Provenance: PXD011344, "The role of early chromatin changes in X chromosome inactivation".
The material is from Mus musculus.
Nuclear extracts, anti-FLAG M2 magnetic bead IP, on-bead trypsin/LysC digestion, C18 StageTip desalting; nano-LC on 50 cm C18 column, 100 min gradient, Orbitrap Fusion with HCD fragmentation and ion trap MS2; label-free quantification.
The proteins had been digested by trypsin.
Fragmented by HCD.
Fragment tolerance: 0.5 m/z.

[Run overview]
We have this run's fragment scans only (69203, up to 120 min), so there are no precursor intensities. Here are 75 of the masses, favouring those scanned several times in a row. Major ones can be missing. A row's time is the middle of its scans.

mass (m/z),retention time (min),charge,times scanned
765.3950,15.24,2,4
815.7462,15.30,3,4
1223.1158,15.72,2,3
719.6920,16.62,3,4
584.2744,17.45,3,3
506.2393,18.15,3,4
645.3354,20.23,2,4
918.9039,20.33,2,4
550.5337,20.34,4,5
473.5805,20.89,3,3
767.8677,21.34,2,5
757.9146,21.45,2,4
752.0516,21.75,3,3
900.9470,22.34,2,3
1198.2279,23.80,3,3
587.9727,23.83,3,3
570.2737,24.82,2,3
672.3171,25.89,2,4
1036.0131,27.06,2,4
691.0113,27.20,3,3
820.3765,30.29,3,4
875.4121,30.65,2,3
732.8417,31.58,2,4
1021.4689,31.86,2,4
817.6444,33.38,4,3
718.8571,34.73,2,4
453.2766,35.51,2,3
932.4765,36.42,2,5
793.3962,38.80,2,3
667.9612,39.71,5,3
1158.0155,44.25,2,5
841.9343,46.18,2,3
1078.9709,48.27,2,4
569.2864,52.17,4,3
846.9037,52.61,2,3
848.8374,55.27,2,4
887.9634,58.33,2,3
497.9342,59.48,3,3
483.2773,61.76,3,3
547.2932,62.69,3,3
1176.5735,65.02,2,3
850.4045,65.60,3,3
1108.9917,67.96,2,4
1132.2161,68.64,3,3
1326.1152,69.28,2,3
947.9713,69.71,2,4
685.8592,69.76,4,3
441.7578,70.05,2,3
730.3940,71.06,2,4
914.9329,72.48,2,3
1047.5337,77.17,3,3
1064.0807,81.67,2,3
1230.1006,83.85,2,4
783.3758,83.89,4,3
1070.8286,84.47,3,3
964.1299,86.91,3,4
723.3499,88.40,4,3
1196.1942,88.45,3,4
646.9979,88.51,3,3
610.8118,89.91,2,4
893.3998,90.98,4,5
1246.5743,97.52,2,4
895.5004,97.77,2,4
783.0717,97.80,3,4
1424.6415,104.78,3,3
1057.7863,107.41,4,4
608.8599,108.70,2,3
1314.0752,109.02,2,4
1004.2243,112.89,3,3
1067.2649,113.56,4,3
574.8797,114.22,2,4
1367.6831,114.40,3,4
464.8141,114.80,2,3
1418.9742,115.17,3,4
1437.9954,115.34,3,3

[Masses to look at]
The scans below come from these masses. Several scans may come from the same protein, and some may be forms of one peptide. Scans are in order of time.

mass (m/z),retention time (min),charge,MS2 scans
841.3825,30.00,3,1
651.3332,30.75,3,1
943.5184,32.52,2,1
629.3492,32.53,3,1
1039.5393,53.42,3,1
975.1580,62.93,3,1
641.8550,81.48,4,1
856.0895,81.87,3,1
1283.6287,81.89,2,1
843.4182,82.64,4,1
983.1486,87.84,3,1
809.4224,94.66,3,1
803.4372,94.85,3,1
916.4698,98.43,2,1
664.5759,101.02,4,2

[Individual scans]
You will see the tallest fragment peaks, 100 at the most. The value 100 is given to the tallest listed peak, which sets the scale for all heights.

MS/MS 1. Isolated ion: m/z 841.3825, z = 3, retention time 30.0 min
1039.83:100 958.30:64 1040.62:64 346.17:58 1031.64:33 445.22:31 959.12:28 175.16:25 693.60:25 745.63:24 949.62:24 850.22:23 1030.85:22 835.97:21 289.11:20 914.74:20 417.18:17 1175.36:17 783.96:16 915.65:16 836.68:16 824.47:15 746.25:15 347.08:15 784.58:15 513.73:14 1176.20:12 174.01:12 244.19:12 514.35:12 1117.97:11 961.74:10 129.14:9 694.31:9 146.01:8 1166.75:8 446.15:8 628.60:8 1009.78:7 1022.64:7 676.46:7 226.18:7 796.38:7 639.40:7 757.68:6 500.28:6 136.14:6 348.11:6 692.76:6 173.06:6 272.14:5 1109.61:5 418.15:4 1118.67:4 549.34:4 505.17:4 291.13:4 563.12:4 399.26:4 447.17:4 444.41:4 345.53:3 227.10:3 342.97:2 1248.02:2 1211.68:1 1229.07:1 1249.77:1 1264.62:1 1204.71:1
Candidate sequences: {"(ac)-MDGVYSEANEENDNTQRPVRR": "confident"}
Peak assignments:
136.14	Y immonium
146.01	a(1)+
174.01	b(1)+
175.16	y(1)+
289.11	b(2)+
346.17	b(3)+
417.18	a(4)+
445.22	b(4)+
446.15	b(4)+ 13C
513.73	y(8)++
628.60	y(10)++
745.63	y(19)+++
757.68	y(12)++
783.96	y(20)+++
796.38	a(7)+
824.47	b(7)+
850.22	y(14)++
914.74	y(15)++
958.30	y(16)++
1039.83	y(17)++
1117.97	y(19)++
1175.36	y(20)++

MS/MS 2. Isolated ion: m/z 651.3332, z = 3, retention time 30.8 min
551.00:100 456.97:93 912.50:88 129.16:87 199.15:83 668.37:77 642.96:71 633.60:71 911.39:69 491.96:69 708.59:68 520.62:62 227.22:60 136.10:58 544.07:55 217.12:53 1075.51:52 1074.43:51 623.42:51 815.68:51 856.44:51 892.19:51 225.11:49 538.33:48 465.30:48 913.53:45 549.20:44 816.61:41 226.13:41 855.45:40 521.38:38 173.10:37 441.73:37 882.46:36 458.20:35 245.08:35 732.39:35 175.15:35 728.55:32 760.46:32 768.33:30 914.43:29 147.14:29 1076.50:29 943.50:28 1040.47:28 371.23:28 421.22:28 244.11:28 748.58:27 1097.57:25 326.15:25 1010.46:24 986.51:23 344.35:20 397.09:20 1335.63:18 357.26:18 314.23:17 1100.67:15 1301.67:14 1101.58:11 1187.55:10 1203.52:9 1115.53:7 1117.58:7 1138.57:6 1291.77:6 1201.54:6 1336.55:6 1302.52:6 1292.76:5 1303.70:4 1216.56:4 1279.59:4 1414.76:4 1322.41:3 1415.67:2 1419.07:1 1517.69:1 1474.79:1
Candidate sequences: {"SHTIVIGFGPSEVQEHSK": "confident"}
Peak assignments:
129.16	y(1)-H2O+
147.14	y(1)+
225.11	b(2)+
326.15	b(3)+
371.23	y(3)+
421.22	b(4)-H2O+
456.97	b(9)++
520.62	y(9)++
538.33	b(5)+
549.20	y(10)++ or b(11)++
748.58	y(14)-H2O++
855.45	b(8)+
856.44	y(7)+
912.50	b(9)+
913.53	b(9)+ 13C
943.50	y(8)+
1040.47	y(9)+
1097.57	y(10)+
1301.67	y(12)+
1302.52	y(12)+ 13C
1414.76	y(13)+
1415.67	y(13)+ 13C

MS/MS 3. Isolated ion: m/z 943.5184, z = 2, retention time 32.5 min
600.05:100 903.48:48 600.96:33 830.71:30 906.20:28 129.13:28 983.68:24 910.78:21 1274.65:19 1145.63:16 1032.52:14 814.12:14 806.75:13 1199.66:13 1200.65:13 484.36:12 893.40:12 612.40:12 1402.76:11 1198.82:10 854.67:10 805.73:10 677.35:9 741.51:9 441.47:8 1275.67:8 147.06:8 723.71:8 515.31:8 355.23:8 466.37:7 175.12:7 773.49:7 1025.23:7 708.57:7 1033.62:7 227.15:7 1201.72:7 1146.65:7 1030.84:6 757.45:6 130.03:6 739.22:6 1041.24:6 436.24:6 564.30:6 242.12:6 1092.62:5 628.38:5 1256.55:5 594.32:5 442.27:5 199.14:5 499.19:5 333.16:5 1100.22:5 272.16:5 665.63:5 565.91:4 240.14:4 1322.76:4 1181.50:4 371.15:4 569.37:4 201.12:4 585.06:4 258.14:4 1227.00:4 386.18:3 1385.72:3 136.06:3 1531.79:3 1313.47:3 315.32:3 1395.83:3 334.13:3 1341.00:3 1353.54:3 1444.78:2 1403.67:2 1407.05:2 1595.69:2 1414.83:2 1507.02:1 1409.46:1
Candidate sequences: {"LLKEKELEPELQCSVK": "confident"}
Peak assignments:
129.13	y(1)-H2O+
147.06	y(1)+
199.14	a(2)+
227.15	b(2)+
315.32	y(3)-H2O+
333.16	y(3)+
355.23	b(3)+
436.24	y(4)+
466.37	b(4)-H2O+
484.36	b(4)+
564.30	y(5)+
612.40	b(5)+
677.35	y(6)+
741.51	b(6)+
830.71	y(14)++
854.67	b(7)+
903.48	y(8)+
983.68	b(8)+
1032.52	y(9)+
1033.62	y(9)+ 13C
1145.63	y(10)+
1146.65	y(10)+ 13C
1274.65	y(11)+
1275.67	y(11)+ 13C
1322.76	b(11)+
1385.72	y(12)-NH3+
1402.76	y(12)+
1403.67	y(12)+ 13C
1531.79	y(13)+

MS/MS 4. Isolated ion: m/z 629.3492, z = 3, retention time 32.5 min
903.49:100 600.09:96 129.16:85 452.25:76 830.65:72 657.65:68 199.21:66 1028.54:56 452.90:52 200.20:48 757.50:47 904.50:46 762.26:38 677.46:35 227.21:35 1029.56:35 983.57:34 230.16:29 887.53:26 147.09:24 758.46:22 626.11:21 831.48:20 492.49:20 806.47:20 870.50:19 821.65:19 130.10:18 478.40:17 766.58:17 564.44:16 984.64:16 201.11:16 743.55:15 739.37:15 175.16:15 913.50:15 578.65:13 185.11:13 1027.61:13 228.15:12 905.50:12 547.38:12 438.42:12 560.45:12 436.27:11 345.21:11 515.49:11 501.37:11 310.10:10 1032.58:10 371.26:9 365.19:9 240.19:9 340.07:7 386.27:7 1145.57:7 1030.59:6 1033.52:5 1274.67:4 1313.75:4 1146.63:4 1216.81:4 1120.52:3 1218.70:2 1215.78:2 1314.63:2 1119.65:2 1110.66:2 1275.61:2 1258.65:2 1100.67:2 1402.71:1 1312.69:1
The same neutral mass as scan 3, in a different charge state and at about the same time. The peaks in common include that scan's y(4)+, y(6)+, y(8)+, y(9)+, y(10)+, y(11)+, y(12)+ and y(14)++.
Candidate sequences: {"LLKEKELEPELQCSVK": "confident"}
Peak assignments:
129.16	y(1)-H2O+
147.09	y(1)+
199.21	a(2)+
227.21	b(2)+
371.26	b(6)++
436.27	y(4)+
452.25	y(8)++
492.49	b(8)++
564.44	y(5)+ or y(10)-H2O++
677.46	y(6)+
766.58	y(13)++
806.47	y(7)+
830.65	y(14)++
870.50	b(15)++
903.49	y(8)+
904.50	y(8)+ 13C
983.57	b(8)+
984.64	b(8)+ 13C
1032.58	y(9)+
1033.52	y(9)+ 13C
1145.57	y(10)+
1146.63	y(10)+ 13C
1274.67	y(11)+
1275.61	y(11)+ 13C
1402.71	y(12)+

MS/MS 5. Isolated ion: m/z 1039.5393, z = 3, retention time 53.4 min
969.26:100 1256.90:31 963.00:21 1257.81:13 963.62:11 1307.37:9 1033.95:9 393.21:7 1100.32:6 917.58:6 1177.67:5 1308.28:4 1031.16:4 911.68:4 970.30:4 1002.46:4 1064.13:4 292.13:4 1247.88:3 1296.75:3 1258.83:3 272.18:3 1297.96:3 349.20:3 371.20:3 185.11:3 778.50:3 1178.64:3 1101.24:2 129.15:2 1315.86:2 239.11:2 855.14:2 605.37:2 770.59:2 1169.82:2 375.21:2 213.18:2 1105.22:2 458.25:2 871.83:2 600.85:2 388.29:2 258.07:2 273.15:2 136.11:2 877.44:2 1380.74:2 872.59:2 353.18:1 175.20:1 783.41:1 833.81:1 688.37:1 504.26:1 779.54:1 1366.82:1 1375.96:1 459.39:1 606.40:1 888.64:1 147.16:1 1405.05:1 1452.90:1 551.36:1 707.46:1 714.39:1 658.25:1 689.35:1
Candidate sequences: {"LVPGHTPSEPQLRPEGQLSEADLNYLQK": "fairly confident"}
Peak assignments:
185.11	a(2)+
213.18	b(2)+
292.13	b(3)-H2O+
349.20	b(4)-H2O+
371.20	y(3)-NH3+
605.37	b(6)+
778.50	y(6)+
779.54	y(6)+ 13C
917.58	y(24)+++
963.00	y(26)-H2O+++
969.26	b(18)++
1033.95	precursor-H2O+++
1100.32	y(19)++
1256.90	y(22)++
1307.37	y(23)++

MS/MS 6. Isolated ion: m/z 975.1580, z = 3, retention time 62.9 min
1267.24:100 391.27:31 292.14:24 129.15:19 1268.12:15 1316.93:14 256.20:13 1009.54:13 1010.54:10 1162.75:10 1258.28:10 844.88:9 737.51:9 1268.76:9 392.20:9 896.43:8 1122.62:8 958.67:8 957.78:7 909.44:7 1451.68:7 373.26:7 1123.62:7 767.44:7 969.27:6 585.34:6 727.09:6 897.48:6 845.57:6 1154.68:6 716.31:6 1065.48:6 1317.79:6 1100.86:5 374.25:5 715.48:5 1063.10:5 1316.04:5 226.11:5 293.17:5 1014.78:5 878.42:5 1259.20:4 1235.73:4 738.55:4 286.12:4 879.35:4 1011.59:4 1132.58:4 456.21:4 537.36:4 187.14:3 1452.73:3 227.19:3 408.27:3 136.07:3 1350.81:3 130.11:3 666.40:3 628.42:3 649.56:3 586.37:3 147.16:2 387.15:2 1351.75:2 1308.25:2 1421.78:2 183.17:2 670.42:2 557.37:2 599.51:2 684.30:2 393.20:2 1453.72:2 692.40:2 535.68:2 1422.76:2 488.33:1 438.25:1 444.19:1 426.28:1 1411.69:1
Candidate sequences: {"YKVPQ(deam)TEEPTAKEADLILETEENFK": "tentative", "YKVPQTEEPTAKEADLILETEENFK as its M+1 isotope": "doubtful"}
Deamidation and a 13C precursor both add about 1 Da.
Peak assignments for the leading candidate:
129.15	y(1)-H2O+
147.16	y(1)+
292.14	b(2)+
373.26	b(3)-H2O+
391.27	b(3)+
392.20	b(3)+ 13C
408.27	y(3)+
488.33	b(4)+
537.36	y(4)+
666.40	y(5)+
767.44	y(6)+
844.88	b(15)++
896.43	y(7)+
1009.54	y(8)+
1010.54	y(8)+ 13C
1014.78	b(18)++
1122.62	y(9)+
1123.62	y(9)+ 13C
1235.73	y(10)+
1258.28	y(22)-H2O++
1267.24	y(22)++
1316.93	y(23)++
1350.81	y(11)+
1351.75	y(11)+ 13C
1421.78	y(12)+
1422.76	y(12)+ 13C

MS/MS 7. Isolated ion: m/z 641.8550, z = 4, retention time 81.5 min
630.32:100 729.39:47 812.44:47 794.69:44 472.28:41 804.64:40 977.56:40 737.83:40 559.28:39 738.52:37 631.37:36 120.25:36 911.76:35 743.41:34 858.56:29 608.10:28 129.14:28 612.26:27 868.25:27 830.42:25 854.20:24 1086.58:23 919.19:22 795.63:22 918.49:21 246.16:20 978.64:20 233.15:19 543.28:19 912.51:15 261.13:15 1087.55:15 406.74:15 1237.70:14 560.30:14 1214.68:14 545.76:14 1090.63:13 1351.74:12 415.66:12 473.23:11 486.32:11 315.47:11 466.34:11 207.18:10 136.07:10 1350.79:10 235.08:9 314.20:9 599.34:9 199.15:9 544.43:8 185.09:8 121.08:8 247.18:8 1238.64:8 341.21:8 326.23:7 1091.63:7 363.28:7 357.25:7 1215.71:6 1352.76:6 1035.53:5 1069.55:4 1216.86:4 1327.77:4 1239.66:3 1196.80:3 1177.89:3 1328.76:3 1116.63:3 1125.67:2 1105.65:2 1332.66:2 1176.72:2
Candidate sequences: {"RIASDSLSFLFIKEVEVASPEVK": "confident"}
Peak assignments:
120.25	F immonium
129.14	a(1)+ or y(1)-H2O+
136.07	b(2)++
246.16	y(2)+
341.21	b(3)+
357.25	y(3)-H2O+
415.66	b(8)++
472.28	y(4)+
473.23	y(4)+ 13C
543.28	b(5)+
544.43	b(5)+ 13C
545.76	b(10)++
559.28	y(5)+
560.30	y(5)+ 13C
608.10	y(11)++ or y(16)+++
612.26	b(6)-H2O+ or y(6)-H2O+
630.32	y(6)+ or b(6)+
729.39	y(7)+
737.83	y(13)++
743.41	b(7)+
794.69	y(14)++
804.64	b(14)++
812.44	b(8)-H2O+
830.42	b(8)+
854.20	b(15)++
858.56	y(8)+
868.25	y(15)++
911.76	y(16)++
918.49	b(16)++
977.56	b(9)+
978.64	b(9)+ 13C
1086.58	y(10)+
1087.55	y(10)+ 13C
1090.63	b(10)+
1091.63	b(10)+ 13C
1214.68	y(11)+
1215.71	y(11)+ 13C
1237.70	b(11)+
1238.64	b(11)+ 13C
1327.77	y(12)+
1328.76	y(12)+ 13C
1332.66	b(12)-H2O+
1350.79	b(12)+

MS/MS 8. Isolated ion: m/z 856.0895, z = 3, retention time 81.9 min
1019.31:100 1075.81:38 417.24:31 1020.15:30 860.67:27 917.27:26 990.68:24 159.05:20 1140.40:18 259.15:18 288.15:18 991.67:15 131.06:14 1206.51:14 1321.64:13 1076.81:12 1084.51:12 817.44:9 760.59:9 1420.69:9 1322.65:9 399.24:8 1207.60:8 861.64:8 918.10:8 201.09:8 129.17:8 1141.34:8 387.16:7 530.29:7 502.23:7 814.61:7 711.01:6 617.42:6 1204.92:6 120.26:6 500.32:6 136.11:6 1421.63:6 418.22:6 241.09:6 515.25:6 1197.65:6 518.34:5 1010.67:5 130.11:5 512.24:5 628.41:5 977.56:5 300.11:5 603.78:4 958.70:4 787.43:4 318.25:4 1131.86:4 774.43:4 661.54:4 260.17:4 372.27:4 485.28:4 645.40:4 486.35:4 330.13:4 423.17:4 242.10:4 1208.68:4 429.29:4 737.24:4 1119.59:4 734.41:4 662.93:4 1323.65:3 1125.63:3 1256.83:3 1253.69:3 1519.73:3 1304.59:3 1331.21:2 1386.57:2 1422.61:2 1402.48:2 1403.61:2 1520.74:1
Candidate sequences: {"SAEEIGFISLVVDSESEEEVNRK": "confident"}
Peak assignments:
129.17	y(1)-H2O+
131.06	a(2)+
159.05	b(2)+
259.15	y(4)++
288.15	b(3)+
399.24	y(3)-H2O+ or b(4)-H2O+
417.24	y(3)+ or b(4)+
502.23	a(5)+
512.24	b(5)-H2O+
530.29	b(5)+
603.78	y(10)++
628.41	y(5)-NH3+
645.40	y(5)+
661.54	y(11)++
711.01	y(12)++
734.41	b(7)+
760.59	y(13)++
774.43	y(6)+
860.67	y(15)++
917.27	y(16)++
990.68	y(17)++
1019.31	y(18)++
1075.81	y(19)++ or b(20)++
1119.59	y(9)+
1140.40	y(20)++
1206.51	y(10)+
1207.60	y(10)+ 13C
1304.59	y(11)-NH3+
1321.64	y(11)+
1322.65	y(11)+ 13C
1420.69	y(12)+
1421.63	y(12)+ 13C
1519.73	y(13)+
1520.74	y(13)+ 13C

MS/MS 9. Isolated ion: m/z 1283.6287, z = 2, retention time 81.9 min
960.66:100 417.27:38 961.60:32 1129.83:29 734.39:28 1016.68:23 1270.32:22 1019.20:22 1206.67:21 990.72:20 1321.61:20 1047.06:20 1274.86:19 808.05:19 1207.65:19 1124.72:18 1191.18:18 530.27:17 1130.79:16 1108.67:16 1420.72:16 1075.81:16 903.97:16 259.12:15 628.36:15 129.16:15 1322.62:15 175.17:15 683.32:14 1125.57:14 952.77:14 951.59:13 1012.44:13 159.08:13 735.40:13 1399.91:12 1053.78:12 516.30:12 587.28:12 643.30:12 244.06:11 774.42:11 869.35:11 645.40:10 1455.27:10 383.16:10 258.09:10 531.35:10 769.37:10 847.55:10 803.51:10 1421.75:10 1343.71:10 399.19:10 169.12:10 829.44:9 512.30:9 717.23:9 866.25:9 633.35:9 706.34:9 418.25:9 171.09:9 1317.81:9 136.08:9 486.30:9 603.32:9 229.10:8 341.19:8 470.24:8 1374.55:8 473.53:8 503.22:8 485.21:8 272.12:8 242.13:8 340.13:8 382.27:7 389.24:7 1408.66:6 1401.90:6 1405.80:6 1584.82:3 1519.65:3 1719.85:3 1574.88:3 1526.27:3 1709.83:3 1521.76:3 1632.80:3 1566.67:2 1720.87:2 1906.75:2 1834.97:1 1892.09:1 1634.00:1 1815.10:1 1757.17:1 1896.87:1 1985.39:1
Same neutral mass as scan 8, in a different charge state and at about the same time. Recurring here: scan 8's b(7)+, y(5)+, y(6)+, y(10)+, y(11)+, y(12)+, y(13)+ and y(18)++.
Candidate sequences: {"SAEEIGFISLVVDSESEEEVNRK": "confident"}
Peak assignments:
129.16	y(1)-H2O+
159.08	b(2)+
389.24	a(4)+
399.19	b(4)-H2O+
417.27	y(3)+
418.25	y(3)+ 13C
512.30	b(5)-H2O+
516.30	y(4)+
530.27	b(5)+
587.28	b(6)+
628.36	y(5)-NH3+
645.40	y(5)+
706.34	a(7)+
734.39	b(7)+
735.40	b(7)+ 13C
774.42	y(6)+
808.05	y(14)-H2O++
829.44	b(8)-H2O+
847.55	b(8)+
990.72	y(17)++ or y(8)+
1019.20	y(18)++
1075.81	y(19)++
1206.67	y(10)+
1207.65	y(10)+ 13C
1274.86	precursor-H2O++
1321.61	y(11)+
1322.62	y(11)+ 13C
1420.72	y(12)+
1421.75	y(12)+ 13C
1519.65	y(13)+
1632.80	y(14)+
1719.85	y(15)+
1720.87	y(15)+ 13C

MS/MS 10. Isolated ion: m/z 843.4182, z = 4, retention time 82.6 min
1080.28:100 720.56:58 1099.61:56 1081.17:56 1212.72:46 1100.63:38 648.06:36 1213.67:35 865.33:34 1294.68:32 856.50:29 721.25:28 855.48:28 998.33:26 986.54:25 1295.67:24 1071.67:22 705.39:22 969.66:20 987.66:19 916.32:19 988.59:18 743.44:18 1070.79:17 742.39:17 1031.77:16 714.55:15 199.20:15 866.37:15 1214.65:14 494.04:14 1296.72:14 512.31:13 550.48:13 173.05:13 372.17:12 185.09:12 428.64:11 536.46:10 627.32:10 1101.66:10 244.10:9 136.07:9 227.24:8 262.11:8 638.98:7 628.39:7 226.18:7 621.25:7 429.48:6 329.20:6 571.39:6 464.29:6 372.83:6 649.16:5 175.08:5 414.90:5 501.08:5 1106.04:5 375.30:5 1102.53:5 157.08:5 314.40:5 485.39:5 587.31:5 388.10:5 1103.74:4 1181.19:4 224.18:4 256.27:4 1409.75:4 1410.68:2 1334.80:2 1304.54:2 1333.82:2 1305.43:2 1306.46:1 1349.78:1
Candidate sequences: {"DGAPVQHPLALLPSGSYEEDPQTILDDHLSR": "confident"}
Peak assignments:
136.07	Y immonium
157.08	y(1)-H2O+
173.05	b(2)+
175.08	y(1)+
226.18	b(3)-H2O+
244.10	b(3)+
262.11	y(2)+
314.40	y(5)++
372.17	y(6)++
375.30	y(3)+
494.04	b(10)++
512.31	y(4)+
550.48	b(11)++
627.32	y(5)+
648.06	y(11)++
705.39	b(7)+
720.56	y(19)+++
742.39	y(6)+
855.48	y(7)+
986.54	b(10)+
987.66	b(10)+ 13C
1031.77	y(18)++
1071.67	a(11)+ or y(19)-NH3++
1080.28	y(19)++
1099.61	b(11)+
1100.63	b(11)+ 13C
1212.72	b(12)+
1213.67	b(12)+ 13C
1294.68	y(11)+
1295.67	y(11)+ 13C
1409.75	y(12)+
1410.68	y(12)+ 13C

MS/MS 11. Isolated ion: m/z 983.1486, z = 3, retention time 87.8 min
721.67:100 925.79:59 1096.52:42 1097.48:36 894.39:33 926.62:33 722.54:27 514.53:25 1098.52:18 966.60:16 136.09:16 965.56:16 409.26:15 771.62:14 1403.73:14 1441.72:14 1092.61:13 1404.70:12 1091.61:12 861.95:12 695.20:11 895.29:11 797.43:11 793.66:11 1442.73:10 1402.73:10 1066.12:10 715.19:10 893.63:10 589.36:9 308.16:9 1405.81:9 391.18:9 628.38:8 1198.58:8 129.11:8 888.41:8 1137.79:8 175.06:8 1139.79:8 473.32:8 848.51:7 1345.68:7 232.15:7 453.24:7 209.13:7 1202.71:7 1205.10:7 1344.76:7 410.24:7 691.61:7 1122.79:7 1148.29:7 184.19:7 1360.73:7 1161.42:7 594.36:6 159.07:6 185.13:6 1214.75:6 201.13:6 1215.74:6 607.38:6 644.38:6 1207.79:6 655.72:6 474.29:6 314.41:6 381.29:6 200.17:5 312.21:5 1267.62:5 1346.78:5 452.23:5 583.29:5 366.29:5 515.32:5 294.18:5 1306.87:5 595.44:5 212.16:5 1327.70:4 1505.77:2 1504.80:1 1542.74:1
Candidate sequences: {"AHPFTQDPAMPPLTPPNTLAQLEEACR as its M+2 isotope": "fairly confident"}
Peak assignments:
209.13	b(2)+
453.24	b(4)+
589.36	y(5)-H2O+
607.38	y(5)+
721.67	y(13)++
797.43	b(7)+
848.51	y(7)+
894.39	b(8)+
895.29	b(8)+ 13C
925.79	y(17)++
965.56	b(9)+
1066.12	y(20)-H2O++
1096.52	b(10)+
1097.48	b(10)+ 13C
1327.70	y(12)-NH3+
1344.76	y(12)+
1345.68	y(12)+ 13C
1403.73	b(13)+
1404.70	b(13)+ 13C
1441.72	y(13)+
1442.73	y(13)+ 13C
1504.80	b(14)+
1542.74	y(14)+

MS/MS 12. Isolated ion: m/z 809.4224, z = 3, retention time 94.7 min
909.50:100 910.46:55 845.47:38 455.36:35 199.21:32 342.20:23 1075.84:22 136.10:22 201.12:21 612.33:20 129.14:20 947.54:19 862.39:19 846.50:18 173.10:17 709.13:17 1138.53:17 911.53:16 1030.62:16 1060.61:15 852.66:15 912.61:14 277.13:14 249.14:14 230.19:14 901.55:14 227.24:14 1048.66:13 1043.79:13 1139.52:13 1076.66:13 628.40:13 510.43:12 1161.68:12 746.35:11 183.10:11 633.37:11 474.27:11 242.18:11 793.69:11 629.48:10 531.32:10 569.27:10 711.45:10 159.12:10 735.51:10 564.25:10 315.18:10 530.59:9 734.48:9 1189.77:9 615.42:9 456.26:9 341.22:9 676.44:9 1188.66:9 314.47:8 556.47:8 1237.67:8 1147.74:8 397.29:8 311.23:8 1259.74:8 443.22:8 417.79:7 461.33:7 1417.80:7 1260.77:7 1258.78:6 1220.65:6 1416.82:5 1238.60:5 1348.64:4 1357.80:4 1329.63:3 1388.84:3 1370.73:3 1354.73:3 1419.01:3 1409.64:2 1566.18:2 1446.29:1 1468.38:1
Candidate sequences: unassigned

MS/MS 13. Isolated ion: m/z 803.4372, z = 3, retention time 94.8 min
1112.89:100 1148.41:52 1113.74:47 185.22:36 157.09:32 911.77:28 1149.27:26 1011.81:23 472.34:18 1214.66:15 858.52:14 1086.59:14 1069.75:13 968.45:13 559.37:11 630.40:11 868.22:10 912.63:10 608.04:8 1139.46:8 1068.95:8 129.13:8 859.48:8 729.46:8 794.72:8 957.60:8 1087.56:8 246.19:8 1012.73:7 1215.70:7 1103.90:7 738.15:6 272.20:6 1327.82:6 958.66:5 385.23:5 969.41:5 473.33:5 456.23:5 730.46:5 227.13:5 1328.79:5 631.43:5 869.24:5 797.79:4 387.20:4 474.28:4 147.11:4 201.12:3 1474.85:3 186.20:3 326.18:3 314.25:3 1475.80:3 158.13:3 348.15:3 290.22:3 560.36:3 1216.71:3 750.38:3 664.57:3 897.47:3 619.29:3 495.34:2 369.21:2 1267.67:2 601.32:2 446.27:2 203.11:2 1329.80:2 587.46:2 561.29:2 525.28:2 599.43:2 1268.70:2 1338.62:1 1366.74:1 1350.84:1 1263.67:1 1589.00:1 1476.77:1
Compared with scan 7, this peptide measures about 156.10 Da lighter. Recurring here: scan 7's y(8)+, y(10)+, y(11)+, y(12)+, y(13)++, y(14)++, y(15)++ and y(16)++. Shifted by that mass: that scan's b(3)+ to 185.22 (b(2)+ here), b(5)+ to 387.20 (b(4)+ here).
Candidate sequences: {"IASDSLSFLFIKEVEVASPEVK": "confident"}
Peak assignments:
129.13	y(1)-H2O+
147.11	y(1)+
157.09	a(2)+
185.22	b(2)+
246.19	y(2)+
272.20	b(3)+
369.21	b(4)-H2O+
387.20	b(4)+
446.27	a(5)+
456.23	b(5)-H2O+
472.34	y(4)+
473.33	y(4)+ 13C
474.28	b(5)+
559.37	y(5)+
560.36	y(5)+ 13C
608.04	y(11)++
630.40	y(6)+
631.43	y(6)+ 13C
664.57	y(12)++
729.46	y(7)+
730.46	y(7)+ 13C
738.15	y(13)++
794.72	y(14)++
858.52	y(8)+
859.48	y(8)+ 13C
868.22	y(15)++
911.77	y(16)++
957.60	y(9)+
958.66	y(9)+ 13C
968.45	y(17)++
1011.81	y(18)++
1068.95	y(19)++
1086.59	y(10)+
1087.56	y(10)+ 13C
1112.89	y(20)++
1139.46	y(21)-H2O++ or y(21)-NH3++
1148.41	y(21)++
1214.66	y(11)+
1215.70	y(11)+ 13C
1327.82	y(12)+
1328.79	y(12)+ 13C
1474.85	y(13)+
1475.80	y(13)+ 13C

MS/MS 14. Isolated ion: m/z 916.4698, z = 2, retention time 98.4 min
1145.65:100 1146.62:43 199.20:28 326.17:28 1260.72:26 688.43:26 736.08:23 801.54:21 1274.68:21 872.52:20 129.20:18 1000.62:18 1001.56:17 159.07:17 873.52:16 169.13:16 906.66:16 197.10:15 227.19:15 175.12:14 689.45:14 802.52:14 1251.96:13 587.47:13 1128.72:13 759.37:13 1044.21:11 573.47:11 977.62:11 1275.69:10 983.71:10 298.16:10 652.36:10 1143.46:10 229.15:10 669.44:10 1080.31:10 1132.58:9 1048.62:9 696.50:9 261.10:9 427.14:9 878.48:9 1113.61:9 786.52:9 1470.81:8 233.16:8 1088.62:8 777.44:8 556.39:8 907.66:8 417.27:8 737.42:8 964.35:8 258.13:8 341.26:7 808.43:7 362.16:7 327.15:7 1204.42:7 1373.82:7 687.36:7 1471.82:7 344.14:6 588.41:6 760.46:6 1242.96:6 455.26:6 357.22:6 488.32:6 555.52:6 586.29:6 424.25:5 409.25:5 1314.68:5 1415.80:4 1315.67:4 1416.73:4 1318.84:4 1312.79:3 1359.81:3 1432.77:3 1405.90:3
Candidate sequences: {"EMTPVEPAAFAAELISR": "confident"}
Peak assignments:
175.12	y(1)+
233.16	a(2)+
261.10	b(2)+
344.14	b(3)-H2O+
357.22	y(3)-H2O+
362.16	b(3)+
488.32	y(4)+
573.47	y(11)++
669.44	b(6)-H2O+
687.36	b(6)+
688.43	y(6)+
689.45	y(6)+ 13C
736.08	y(14)++
759.37	y(7)+
760.46	y(7)+ 13C
786.52	y(15)++
906.66	y(8)+
977.62	y(9)+
1048.62	y(10)+
1145.65	y(11)+
1146.62	y(11)+ 13C
1274.68	y(12)+
1275.69	y(12)+ 13C
1373.82	y(13)+
1470.81	y(14)+
1471.82	y(14)+ 13C

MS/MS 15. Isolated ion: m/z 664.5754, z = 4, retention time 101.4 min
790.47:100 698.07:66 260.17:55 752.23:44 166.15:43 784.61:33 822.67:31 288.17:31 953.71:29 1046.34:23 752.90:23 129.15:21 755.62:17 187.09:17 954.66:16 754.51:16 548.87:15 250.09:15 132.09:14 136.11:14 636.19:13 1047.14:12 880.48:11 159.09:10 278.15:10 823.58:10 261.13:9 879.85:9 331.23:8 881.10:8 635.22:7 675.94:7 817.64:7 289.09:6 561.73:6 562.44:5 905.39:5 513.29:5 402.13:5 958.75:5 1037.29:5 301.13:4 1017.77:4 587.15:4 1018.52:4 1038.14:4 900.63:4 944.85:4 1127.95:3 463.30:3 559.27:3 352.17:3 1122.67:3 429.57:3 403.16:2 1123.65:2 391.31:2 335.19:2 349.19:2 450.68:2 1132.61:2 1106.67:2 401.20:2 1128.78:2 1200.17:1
Candidate sequences: {"TWNYGQFDHGVLDACLYILDRR": "confident"}
Peak assignments:
136.11	Y immonium
159.09	W immonium
166.15	y(2)++
260.17	a(2)+
288.17	b(2)+
331.23	y(2)+
402.13	b(3)+
548.87	y(14)+++
559.27	y(4)+
587.15	y(15)+++
636.19	y(16)+++
675.94	y(11)++
698.07	y(18)+++
752.23	y(19)+++
790.47	y(20)+++
822.67	y(14)++
879.85	y(15)++
953.71	y(16)++
1017.77	y(17)++
1046.34	y(18)++
1122.67	y(9)+
1123.65	y(9)+ 13C

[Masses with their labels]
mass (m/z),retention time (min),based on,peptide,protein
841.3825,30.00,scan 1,(ac)-MDGVYSEANEENDNTQRPVRR,Knl1
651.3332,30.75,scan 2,SHTIVIGFGPSEVQEHSK,Knl1
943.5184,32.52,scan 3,LLKEKELEPELQCSVK,L1td1
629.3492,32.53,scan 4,LLKEKELEPELQCSVK,L1td1
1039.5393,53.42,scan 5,LVPGHTPSEPQLRPEGQLSEADLNYLQK,Hyal2
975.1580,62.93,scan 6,YKVPQ(deam)TEEPTAKEADLILETEENFK (uncertain),"L1td1, if the peptide is right"
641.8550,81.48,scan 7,RIASDSLSFLFIKEVEVASPEVK,L1td1
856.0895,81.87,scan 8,SAEEIGFISLVVDSESEEEVNRK,L1td1
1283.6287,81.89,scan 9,SAEEIGFISLVVDSESEEEVNRK,L1td1
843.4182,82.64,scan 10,DGAPVQHPLALLPSGSYEEDPQTILDDHLSR,Axin2
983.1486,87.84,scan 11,AHPFTQDPAMPPLTPPNTLAQLEEACR as its M+2 isotope,Axin2
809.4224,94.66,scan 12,unlabelled,-
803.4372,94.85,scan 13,IASDSLSFLFIKEVEVASPEVK,L1td1
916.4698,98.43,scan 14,EMTPVEPAAFAAELISR,Axin2
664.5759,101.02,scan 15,TWNYGQFDHGVLDACLYILDRR,Tgm1

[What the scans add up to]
- Scans 1 and 2: 2 peptides of Outer kinetochore KNL1 complex subunit KNL1 (Knl1, Q66JQ7). These scans cover residues 1-21 and 638-655 of its 2119 residues.
- Scans 3, 4, 7, 8, 9 and 13: 4 peptides of LINE-1 type transposase domain-containing protein 1 (L1td1, Q587J6). These scans cover residues 226-241, 305-327 and 394-416 of its 782 residues. Scan 6 may belong here too.
- Scans 10, 11 and 14: 3 peptides of Axin-2 (Axin2, O88566). These scans cover residues 361-377, 415-445 and 673-699 of its 840 residues.